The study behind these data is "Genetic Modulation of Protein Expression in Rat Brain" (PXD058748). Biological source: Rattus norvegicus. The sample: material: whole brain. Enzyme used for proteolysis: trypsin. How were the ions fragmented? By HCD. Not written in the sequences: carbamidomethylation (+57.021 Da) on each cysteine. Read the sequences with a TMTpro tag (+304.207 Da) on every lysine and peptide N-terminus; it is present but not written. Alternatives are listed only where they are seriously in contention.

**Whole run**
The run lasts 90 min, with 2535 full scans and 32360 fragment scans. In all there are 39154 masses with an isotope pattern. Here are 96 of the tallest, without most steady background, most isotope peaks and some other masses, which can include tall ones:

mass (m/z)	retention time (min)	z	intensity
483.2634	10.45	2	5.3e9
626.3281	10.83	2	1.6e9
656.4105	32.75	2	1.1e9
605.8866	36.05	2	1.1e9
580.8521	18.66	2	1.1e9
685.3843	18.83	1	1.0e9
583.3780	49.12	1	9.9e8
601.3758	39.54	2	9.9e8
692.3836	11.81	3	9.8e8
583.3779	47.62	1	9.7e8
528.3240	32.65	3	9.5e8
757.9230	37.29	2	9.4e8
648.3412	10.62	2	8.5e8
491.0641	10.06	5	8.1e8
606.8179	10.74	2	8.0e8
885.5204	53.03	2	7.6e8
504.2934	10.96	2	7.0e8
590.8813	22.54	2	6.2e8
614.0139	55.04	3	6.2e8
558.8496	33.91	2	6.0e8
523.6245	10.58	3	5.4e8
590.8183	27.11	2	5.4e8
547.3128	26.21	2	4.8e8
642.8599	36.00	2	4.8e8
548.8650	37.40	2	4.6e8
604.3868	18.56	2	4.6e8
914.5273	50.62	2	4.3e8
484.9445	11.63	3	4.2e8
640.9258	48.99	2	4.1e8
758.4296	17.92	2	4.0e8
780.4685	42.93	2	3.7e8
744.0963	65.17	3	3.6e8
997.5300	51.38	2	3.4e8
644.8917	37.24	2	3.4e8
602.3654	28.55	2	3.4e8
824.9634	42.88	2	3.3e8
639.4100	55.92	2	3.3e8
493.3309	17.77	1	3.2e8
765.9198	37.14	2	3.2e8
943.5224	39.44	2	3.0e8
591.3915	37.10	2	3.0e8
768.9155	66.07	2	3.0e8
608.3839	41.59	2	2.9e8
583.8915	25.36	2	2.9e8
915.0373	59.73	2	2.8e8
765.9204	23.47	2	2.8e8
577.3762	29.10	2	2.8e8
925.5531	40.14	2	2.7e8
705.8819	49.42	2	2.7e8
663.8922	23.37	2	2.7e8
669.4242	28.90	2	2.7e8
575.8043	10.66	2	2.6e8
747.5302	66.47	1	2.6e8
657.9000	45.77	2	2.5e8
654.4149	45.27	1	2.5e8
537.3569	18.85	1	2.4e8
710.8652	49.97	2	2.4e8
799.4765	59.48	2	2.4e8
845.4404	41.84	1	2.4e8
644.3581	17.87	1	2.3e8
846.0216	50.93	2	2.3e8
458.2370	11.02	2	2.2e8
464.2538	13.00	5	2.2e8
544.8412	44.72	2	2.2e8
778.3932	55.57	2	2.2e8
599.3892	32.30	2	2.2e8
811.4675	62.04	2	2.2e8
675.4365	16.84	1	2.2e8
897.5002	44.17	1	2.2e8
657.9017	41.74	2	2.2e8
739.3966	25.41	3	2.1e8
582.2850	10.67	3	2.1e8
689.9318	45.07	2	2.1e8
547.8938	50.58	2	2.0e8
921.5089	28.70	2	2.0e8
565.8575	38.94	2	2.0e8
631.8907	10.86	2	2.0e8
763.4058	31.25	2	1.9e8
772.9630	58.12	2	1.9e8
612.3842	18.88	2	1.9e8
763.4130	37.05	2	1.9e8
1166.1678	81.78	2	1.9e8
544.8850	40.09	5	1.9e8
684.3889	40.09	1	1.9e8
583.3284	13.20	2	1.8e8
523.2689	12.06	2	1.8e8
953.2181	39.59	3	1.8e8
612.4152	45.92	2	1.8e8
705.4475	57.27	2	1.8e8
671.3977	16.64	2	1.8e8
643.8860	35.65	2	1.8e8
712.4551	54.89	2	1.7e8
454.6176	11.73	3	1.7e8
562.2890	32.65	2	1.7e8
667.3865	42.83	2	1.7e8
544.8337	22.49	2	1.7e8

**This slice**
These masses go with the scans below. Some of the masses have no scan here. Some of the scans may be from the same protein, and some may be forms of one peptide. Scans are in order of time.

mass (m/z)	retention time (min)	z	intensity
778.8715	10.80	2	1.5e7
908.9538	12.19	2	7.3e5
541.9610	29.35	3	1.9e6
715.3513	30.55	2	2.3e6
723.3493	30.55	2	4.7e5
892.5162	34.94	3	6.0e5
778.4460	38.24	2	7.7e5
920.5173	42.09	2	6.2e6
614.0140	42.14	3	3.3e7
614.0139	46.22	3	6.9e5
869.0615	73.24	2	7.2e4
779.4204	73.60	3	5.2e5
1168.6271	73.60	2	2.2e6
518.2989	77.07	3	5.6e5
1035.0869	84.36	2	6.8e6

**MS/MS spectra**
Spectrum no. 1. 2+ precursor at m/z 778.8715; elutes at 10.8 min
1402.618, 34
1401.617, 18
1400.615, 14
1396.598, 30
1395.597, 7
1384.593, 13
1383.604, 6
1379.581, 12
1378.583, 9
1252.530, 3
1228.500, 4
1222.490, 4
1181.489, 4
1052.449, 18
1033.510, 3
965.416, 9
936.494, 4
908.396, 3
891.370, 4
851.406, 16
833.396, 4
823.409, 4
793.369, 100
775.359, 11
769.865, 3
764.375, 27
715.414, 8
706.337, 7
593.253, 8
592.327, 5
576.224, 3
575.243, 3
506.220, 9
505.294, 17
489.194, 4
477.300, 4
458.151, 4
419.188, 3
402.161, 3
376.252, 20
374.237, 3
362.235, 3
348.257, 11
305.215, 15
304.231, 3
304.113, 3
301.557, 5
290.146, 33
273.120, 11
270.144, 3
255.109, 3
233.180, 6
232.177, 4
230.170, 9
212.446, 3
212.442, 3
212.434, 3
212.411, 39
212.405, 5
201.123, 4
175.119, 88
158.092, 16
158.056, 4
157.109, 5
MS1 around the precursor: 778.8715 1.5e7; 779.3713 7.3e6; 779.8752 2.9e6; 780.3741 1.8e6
What it could be: {"AESGDSLSSEDR": 0.99}
Annotated peaks: 175.119: y1 | 290.146: y2 | 419.188: y3 | 506.220: y4 | 593.253: y5 | 706.337: y6 | 793.369: y7 | 908.396: y8 | 965.416: y9 | 1052.449: y10 | 1181.489: y11 | 376.252: b1 | 505.294: b2 | 592.327: b3 | 764.375: b5 | 851.406: b6 | 157.109: y1-H2O | 158.092: y1-NH3 | 273.120: y2-NH3 | 402.161: y3-NH3 | 489.194: y4-NH3 | 575.243: y5-H2O | 576.224: y5-NH3 | 775.359: y7-H2O | 891.370: y8-NH3 | 833.396: b6-H2O | 1033.510: b8-H2O | 348.257: a1 | 477.300: a2 | 823.409: a6 | 769.865: prec-H2O++ | 201.123: SL internal | 304.113: SSE internal | 305.215: cleaved tag

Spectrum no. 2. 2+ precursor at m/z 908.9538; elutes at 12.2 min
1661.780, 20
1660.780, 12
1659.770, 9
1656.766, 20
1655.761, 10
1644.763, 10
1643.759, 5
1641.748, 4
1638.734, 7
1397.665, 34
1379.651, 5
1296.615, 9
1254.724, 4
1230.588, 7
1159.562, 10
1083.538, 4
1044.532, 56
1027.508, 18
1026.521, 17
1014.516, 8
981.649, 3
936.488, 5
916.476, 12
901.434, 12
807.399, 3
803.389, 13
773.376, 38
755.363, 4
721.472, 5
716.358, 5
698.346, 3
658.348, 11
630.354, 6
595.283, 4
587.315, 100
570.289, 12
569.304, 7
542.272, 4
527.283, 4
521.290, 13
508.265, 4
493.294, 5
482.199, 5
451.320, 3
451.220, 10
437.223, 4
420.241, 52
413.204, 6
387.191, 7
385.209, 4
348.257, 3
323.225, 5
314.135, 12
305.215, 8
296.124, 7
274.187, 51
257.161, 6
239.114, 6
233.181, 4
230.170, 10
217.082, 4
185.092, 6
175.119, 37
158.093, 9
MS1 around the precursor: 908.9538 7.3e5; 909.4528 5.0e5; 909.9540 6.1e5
What it could be: {"DTHDQLSEPSEVR": 0.99}
Annotated peaks: 175.119: y1 | 274.187: y2 | 587.315: y5 | 716.358: y6 | 803.389: y7 | 916.476: y8 | 1044.532: y9 | 1159.562: y10 | 1296.615: y11 | 1397.665: y12 | 420.241: b1 | 521.290: b2 | 658.348: b3 | 773.376: b4 | 901.434: b5 | 1014.516: b6 | 1230.588: b8 | 158.093: y1-NH3 | 257.161: y2-NH3 | 569.304: y5-H2O | 570.289: y5-NH3 | 698.346: y6-H2O | 1026.521: y9-H2O | 1027.508: y9-NH3 | 1379.651: y12-H2O | 755.363: b4-H2O | 1083.538: b7-H2O | 542.272: b7-H2O++ | 493.294: a2 | 630.354: a3 | 185.092: PS internal | 217.082: SE internal | 239.114: TH internal | 296.124: SEP-H2O internal | 314.135: SEP internal | 413.204: PSEV internal | 482.199: THDQ internal | 305.215: cleaved tag

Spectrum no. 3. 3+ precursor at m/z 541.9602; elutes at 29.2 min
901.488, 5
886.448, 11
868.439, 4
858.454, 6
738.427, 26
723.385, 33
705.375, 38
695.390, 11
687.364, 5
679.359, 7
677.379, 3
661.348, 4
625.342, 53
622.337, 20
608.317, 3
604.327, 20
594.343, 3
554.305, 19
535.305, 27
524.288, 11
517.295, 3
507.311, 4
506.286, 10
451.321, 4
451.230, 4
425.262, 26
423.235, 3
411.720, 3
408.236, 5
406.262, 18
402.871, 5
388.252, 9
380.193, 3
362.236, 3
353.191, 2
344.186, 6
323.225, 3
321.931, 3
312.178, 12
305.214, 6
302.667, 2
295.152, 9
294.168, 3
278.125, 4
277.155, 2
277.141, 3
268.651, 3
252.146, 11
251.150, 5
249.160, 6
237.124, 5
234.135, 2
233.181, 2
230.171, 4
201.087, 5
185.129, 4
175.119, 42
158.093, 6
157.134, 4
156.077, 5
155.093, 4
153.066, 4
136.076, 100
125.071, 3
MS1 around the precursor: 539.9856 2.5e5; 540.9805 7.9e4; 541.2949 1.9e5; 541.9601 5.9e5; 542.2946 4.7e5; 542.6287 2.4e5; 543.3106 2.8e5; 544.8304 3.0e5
What it could be: {"TESTYLAEIHR": 0.99}
Annotated peaks: 175.119: y1 | 312.178: y2 | 425.262: y3 | 554.305: y4 | 625.342: y5 | 738.427: y6 | 901.488: y7 | 406.262: b1 | 535.305: b2 | 622.337: b3 | 723.385: b4 | 886.448: b5 | 158.093: y1-NH3 | 294.168: y2-H2O | 295.152: y2-NH3 | 408.236: y3-NH3 | 268.651: y4-H2O++ | 608.317: y5-NH3 | 517.295: b2-H2O | 604.327: b3-H2O | 705.375: b4-H2O | 868.439: b5-H2O | 507.311: a2 | 594.343: a3 | 695.390: a4 | 858.454: a5 | 157.134: LA-CO internal | 185.129: LA internal | 201.087: AE internal | 249.160: YL-CO internal | 251.150: IH internal | 277.155: YL internal | 380.193: EIH internal | 451.230: AEIH internal | 136.076: Y immonium | 305.214: cleaved tag

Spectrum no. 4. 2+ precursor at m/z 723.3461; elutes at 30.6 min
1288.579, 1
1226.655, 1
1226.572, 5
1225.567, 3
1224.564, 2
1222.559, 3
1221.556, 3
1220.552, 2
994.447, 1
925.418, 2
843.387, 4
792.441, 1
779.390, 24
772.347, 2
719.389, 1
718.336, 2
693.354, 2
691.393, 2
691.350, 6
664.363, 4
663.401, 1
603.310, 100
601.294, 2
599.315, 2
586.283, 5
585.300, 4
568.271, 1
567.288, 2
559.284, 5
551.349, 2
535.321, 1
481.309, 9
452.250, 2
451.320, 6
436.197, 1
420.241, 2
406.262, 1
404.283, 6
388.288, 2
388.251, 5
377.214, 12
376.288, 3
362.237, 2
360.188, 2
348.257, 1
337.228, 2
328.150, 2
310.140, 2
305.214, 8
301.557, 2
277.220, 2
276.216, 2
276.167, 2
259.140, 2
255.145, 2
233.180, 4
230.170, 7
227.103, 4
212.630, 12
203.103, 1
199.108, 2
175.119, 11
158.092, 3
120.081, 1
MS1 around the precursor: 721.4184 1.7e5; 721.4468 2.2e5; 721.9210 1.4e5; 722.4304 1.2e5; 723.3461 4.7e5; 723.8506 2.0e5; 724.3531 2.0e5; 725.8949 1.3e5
What it could be: {"M(ox)FEDPETTR": 0.99}
Annotated peaks: 175.119: y1 | 276.167: y2 | 377.214: y3 | 603.310: y5 | 718.336: y6 | 994.447: y8 | 452.250: b1 | 599.315: b2 | 843.387: b4 | 158.092: y1-NH3 | 259.140: y2-NH3 | 360.188: y3-NH3 | 585.300: y5-H2O | 586.283: y5-NH3 | 535.321: b2-CH4SO | 664.363: b3-CH4SO | 779.390: b4-CH4SO | 691.350: prec-CH4SO++ | 199.108: PE-CO internal | 203.103: TT internal | 227.103: PE internal | 310.140: PET-H2O internal | 328.150: PET internal | 120.081: F immonium | 305.214: cleaved tag

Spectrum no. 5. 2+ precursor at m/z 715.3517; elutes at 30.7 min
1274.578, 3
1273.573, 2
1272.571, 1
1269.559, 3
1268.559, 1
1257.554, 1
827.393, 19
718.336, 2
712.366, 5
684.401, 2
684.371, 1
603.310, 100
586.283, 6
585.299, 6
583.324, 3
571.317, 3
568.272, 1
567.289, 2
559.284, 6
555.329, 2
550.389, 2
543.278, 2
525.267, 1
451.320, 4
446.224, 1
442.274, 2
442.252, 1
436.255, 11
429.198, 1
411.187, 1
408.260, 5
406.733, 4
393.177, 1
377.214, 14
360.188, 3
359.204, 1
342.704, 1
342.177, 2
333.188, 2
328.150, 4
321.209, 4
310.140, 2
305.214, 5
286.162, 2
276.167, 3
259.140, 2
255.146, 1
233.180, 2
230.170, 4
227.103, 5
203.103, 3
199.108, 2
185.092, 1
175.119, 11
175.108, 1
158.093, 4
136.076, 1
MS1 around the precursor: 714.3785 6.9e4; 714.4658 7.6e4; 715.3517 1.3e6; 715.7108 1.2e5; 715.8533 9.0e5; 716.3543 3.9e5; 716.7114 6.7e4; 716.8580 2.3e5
Relative to scan 4, the neutral mass is about 15.99 Da lighter. Shared peaks include that scan's y1, y2, y3, y5 and y6. Moved by the same mass: scan 4's b1 to 436.255, b2 to 583.324, b4 to 827.393.
What it could be: {"MFEDPETTR": 0.99}
Annotated peaks: 175.119: y1 | 276.167: y2 | 377.214: y3 | 603.310: y5 | 718.336: y6 | 436.255: b1 | 583.324: b2 | 712.366: b3 | 827.393: b4 | 158.093: y1-NH3 | 259.140: y2-NH3 | 359.204: y3-H2O | 360.188: y3-NH3 | 585.299: y5-H2O | 586.283: y5-NH3 | 408.260: a1 | 555.329: a2 | 684.371: a3 | 175.108: TT-CO internal | 185.092: TT-H2O internal | 199.108: PE-CO internal | 203.103: TT internal | 227.103: PE internal | 310.140: PET-H2O internal | 328.150: PET internal | 429.198: PETT internal | 305.214: cleaved tag

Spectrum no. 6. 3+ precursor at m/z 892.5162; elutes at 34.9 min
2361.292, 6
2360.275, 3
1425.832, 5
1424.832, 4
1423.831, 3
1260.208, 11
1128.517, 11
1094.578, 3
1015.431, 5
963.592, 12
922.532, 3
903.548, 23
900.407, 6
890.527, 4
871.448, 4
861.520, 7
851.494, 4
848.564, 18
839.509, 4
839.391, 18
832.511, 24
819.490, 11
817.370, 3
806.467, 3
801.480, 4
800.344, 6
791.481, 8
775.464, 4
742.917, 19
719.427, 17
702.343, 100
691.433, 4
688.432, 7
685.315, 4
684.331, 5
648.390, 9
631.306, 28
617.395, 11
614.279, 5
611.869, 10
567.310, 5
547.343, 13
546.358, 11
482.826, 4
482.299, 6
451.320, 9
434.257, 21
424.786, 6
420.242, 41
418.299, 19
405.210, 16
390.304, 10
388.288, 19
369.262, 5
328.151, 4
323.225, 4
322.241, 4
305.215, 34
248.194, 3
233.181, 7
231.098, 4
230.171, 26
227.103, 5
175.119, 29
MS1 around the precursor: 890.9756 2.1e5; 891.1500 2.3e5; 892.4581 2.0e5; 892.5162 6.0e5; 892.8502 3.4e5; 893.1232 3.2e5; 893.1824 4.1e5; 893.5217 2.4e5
What it could be: {"LQAAYAGDKADDIQKR": 0.99}
Annotated peaks: 175.119: y1 | 848.564: y4 | 424.786: y4++ | 963.592: y5 | 482.299: y5++ | 791.481: y8++ | 418.299: b1 | 546.358: b2 | 617.395: b3 | 688.432: b4 | 851.494: b5 | 922.532: b6 | 1094.578: b8 | 390.304: a1 | 305.215: cleaved tag

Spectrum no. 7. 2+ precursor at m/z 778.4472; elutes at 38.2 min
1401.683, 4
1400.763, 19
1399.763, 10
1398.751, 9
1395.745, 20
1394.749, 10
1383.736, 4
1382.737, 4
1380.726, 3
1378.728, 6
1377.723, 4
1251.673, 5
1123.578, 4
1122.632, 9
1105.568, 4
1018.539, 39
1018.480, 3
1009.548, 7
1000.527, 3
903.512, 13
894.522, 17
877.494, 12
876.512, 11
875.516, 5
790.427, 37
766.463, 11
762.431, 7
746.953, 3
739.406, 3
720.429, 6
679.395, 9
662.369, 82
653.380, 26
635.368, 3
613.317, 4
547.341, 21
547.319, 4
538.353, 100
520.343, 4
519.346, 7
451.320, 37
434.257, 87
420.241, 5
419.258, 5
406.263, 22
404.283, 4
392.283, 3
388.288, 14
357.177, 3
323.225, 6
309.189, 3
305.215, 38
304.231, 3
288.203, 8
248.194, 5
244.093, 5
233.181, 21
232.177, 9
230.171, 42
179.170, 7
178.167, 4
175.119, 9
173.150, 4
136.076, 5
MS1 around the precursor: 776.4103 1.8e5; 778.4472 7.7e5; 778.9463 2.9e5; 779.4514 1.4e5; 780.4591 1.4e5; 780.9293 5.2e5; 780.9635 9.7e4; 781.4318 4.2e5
What it could be: {"ELDQLDSK": 0.99}
Annotated peaks: 451.320: y1 | 538.353: y2 | 653.380: y3 | 766.463: y4 | 894.522: y5 | 1009.548: y6 | 1122.632: y7 | 434.257: b1 | 547.341: b2 | 662.369: b3 | 790.427: b4 | 903.512: b5 | 1018.539: b6 | 1105.568: b7 | 520.343: y2-H2O | 635.368: y3-H2O | 876.512: y5-H2O | 877.494: y5-NH3 | 1000.527: b6-H2O | 406.263: a1 | 519.346: a2 | 762.431: a4 | 875.516: a5 | 244.093: DQ internal | 357.177: LDQ internal | 305.215: cleaved tag

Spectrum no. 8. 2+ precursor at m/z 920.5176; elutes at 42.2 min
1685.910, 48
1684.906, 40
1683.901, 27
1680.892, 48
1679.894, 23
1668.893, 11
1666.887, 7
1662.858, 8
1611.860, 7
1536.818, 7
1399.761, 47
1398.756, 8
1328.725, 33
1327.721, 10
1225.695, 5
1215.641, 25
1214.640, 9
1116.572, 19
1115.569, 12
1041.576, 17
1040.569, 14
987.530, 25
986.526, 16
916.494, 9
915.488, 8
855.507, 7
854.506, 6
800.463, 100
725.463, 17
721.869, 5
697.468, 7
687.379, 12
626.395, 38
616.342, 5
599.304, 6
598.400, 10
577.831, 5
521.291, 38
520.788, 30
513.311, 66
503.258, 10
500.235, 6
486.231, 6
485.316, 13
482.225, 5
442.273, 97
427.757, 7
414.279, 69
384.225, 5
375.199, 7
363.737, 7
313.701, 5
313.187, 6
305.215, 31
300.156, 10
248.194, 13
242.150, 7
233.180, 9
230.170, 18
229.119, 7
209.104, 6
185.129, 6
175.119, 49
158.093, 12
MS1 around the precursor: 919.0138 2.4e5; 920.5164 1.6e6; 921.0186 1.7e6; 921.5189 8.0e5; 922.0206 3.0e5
What it could be: {"HALVEADIAIQAER": 0.99}
Annotated peaks: 175.119: y1 | 375.199: y3 | 503.258: y4 | 616.342: y5 | 687.379: y6 | 800.463: y7 | 915.488: y8 | 986.526: y9 | 1115.569: y10 | 1214.640: y11 | 1327.721: y12 | 1398.756: y13 | 442.273: b1 | 513.311: b2 | 626.395: b3 | 725.463: b4 | 854.506: b5 | 1040.569: b7 | 520.788: b7++ | 158.093: y1-NH3 | 486.231: y4-NH3 | 414.279: a1 | 485.316: a2 | 598.400: a3 | 697.468: a4 | 185.129: AL internal | 229.119: VE internal | 242.150: IQ internal | 300.156: VEA internal | 313.187: AIQ internal | 384.225: AIQA internal | 305.215: cleaved tag | 521.291: b7++ 13C | 855.507: b5 13C | 1041.576: b7 13C

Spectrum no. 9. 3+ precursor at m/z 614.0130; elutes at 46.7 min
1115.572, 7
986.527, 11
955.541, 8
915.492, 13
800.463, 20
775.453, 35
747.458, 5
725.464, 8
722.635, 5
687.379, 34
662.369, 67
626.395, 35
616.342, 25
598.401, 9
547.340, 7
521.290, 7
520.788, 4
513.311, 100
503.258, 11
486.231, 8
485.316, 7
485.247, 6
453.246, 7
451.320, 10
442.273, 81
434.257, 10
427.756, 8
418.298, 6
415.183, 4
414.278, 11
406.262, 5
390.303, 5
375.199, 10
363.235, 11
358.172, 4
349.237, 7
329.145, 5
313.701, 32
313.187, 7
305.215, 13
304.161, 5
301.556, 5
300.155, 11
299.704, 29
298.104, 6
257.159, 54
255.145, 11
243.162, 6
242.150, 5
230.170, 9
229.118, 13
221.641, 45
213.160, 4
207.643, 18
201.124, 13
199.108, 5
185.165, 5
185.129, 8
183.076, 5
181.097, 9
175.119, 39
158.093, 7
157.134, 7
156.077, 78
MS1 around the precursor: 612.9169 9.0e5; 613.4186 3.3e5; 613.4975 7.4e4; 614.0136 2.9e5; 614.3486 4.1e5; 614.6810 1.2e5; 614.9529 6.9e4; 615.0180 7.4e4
The same neutral mass as scan 8, in a different charge state, but 4 min later. The peaks in common include that scan's y3, y4, y5, y6, y7, y8, y9 and y10.
What it could be: {"HALVEADIAIQAER": 0.99}
Annotated peaks: 175.119: y1 | 304.161: y2 | 375.199: y3 | 503.258: y4 | 616.342: y5 | 687.379: y6 | 800.463: y7 | 915.492: y8 | 986.527: y9 | 1115.572: y10 | 442.273: b1 | 221.641: b1++ | 513.311: b2 | 257.159: b2++ | 626.395: b3 | 313.701: b3++ | 725.464: b4 | 363.235: b4++ | 427.756: b5++ | 520.788: b7++ | 158.093: y1-NH3 | 358.172: y3-NH3 | 485.247: y4-H2O | 486.231: y4-NH3 | 414.278: a1 | 485.316: a2 | 598.401: a3 | 157.134: AL-CO internal | 185.129: AL internal | 185.165: LV-CO internal | 201.124: VE-CO internal | 213.160: LV internal | 229.118: VE internal | 242.150: IQ internal | 300.155: VEA internal | 313.187: AIQ internal | 329.145: QAE internal | 415.183: VEAD internal | 305.215: cleaved tag

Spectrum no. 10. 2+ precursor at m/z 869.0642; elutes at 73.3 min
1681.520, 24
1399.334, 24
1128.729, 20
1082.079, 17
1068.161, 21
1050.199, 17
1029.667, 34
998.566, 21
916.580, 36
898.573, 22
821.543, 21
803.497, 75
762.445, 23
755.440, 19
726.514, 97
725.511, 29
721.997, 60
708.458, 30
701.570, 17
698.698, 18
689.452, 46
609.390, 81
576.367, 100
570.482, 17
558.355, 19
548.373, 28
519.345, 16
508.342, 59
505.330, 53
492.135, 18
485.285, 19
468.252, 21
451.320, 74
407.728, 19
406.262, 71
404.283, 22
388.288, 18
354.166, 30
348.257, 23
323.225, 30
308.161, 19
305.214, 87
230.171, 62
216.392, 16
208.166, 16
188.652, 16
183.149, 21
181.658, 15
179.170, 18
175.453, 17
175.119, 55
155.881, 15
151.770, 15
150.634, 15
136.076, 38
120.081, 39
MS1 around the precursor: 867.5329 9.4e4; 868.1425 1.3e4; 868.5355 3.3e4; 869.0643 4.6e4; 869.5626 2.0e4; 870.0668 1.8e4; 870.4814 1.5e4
What it could be: {"TVALNLLVTGK": 0.99}
Annotated peaks: 451.320: y1 | 508.342: y2 | 609.390: y3 | 708.458: y4 | 821.543: y5 | 406.262: b1 | 505.330: b2 | 576.367: b3 | 689.452: b4 | 803.497: b5 | 916.580: b6 | 1029.667: b7 | 1128.729: b8 | 558.355: b3-H2O | 898.573: b6-H2O | 548.373: a3 | 305.214: cleaved tag

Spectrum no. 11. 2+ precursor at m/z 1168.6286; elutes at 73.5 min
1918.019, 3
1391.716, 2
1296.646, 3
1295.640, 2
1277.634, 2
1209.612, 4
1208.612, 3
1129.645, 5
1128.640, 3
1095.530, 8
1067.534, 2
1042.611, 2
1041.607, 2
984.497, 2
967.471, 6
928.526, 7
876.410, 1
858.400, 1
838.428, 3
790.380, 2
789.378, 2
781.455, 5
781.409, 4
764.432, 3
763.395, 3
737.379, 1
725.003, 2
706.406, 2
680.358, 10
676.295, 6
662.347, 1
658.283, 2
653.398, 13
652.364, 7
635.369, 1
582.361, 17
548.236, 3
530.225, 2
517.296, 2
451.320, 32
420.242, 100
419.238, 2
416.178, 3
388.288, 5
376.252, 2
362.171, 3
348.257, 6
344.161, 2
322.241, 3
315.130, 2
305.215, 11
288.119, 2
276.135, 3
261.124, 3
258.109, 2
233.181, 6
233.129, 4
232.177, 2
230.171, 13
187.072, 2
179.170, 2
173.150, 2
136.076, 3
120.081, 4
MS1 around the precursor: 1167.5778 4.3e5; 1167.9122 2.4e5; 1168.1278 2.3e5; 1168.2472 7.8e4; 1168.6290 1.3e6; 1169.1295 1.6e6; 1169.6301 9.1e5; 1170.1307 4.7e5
What it could be: {"DPYTGEQISLFQAMK": 0.99}
Annotated peaks: 451.320: y1 | 582.361: y2 | 653.398: y3 | 781.455: y4 | 928.526: y5 | 1041.607: y6 | 1128.640: y7 | 420.242: b1 | 517.296: b2 | 680.358: b3 | 781.409: b4 | 838.428: b5 | 967.471: b6 | 1095.530: b7 | 1208.612: b8 | 1295.640: b9 | 764.432: y4-NH3 | 662.347: b3-H2O | 763.395: b4-H2O | 1277.634: b9-H2O | 652.364: a3 | 1067.534: a7 | 187.072: GE internal | 233.129: PY-CO internal | 258.109: EQ internal | 261.124: PY internal | 276.135: FQ internal | 288.119: TGE internal | 315.130: GEQ internal | 344.161: PYT-H2O internal | 362.171: PYT internal | 416.178: TGEQ internal | 548.236: PYTGE internal | 676.295: PYTGEQ internal | 120.081: F immonium | 136.076: Y immonium | 305.215: cleaved tag | 1129.645: y7 13C | 1209.612: b8 13C | 1296.646: b9 13C

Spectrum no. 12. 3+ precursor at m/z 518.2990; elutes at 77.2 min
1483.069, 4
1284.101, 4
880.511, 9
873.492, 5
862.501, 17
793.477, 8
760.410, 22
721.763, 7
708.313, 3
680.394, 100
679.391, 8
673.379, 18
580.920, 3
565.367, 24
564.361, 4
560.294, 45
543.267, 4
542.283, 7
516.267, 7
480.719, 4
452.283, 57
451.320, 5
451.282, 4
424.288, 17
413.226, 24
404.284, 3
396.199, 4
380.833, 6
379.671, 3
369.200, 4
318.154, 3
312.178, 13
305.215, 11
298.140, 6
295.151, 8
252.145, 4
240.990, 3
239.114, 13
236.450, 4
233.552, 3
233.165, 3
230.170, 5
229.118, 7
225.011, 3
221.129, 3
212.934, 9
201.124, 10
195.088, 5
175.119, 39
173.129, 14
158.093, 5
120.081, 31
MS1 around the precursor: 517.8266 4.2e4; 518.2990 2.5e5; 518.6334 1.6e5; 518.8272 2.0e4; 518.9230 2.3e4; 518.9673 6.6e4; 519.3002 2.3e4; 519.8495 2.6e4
What it could be: {"FLDLSLFTHR": 0.99}
Annotated peaks: 175.119: y1 | 312.178: y2 | 413.226: y3 | 560.294: y4 | 673.379: y5 | 760.410: y6 | 873.492: y7 | 452.283: b1 | 565.367: b2 | 680.394: b3 | 793.477: b4 | 880.511: b5 | 158.093: y1-NH3 | 295.151: y2-NH3 | 396.199: y3-NH3 | 542.283: y4-H2O | 543.267: y4-NH3 | 862.501: b5-H2O | 424.288: a1 | 173.129: LS-CO internal | 201.124: LS internal | 229.118: LD internal | 239.114: TH internal | 120.081: F immonium | 305.215: cleaved tag

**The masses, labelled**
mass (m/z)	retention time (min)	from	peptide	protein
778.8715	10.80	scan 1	AESGDSLSSEDR	Anln
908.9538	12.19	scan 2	DTHDQLSEPSEVR	Plec
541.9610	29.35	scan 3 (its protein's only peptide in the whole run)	TESTYLAEIHR	Gramd1b (rests on one peptide)
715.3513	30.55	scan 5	MFEDPETTR	Eif3e
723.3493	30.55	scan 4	M(ox)FEDPETTR	Eif3e
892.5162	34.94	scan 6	LQAAYAGDKADDIQKR	Sptbn1
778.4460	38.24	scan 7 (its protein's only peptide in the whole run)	ELDQLDSK	Pcf11 (rests on one peptide)
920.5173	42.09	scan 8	HALVEADIAIQAER	Sptbn1
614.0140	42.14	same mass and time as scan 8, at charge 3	HALVEADIAIQAER	Sptbn1
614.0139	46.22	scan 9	HALVEADIAIQAER	Sptbn1
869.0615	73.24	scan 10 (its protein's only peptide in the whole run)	TVALNLLVTGK	Nxph3 (rests on one peptide)
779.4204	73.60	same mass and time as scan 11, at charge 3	DPYTGEQISLFQAMK	Plec
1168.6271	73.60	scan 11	DPYTGEQISLFQAMK	Plec
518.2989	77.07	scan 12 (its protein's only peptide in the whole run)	FLDLSLFTHR	Slc16a1 (rests on one peptide)
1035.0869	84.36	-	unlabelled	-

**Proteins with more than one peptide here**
- Scans 2 and 11: 2 peptides of Plectin (Plec, P30427). These scans cover residues 2919-2933 and 3972-3984 of its 4687 residues.
- Scans 6, 8 and 9: 2 peptides of Spectrin beta chain (Sptbn1, A6JQC5). These scans cover residues 570-583 and 1870-1885 of its 2363 residues.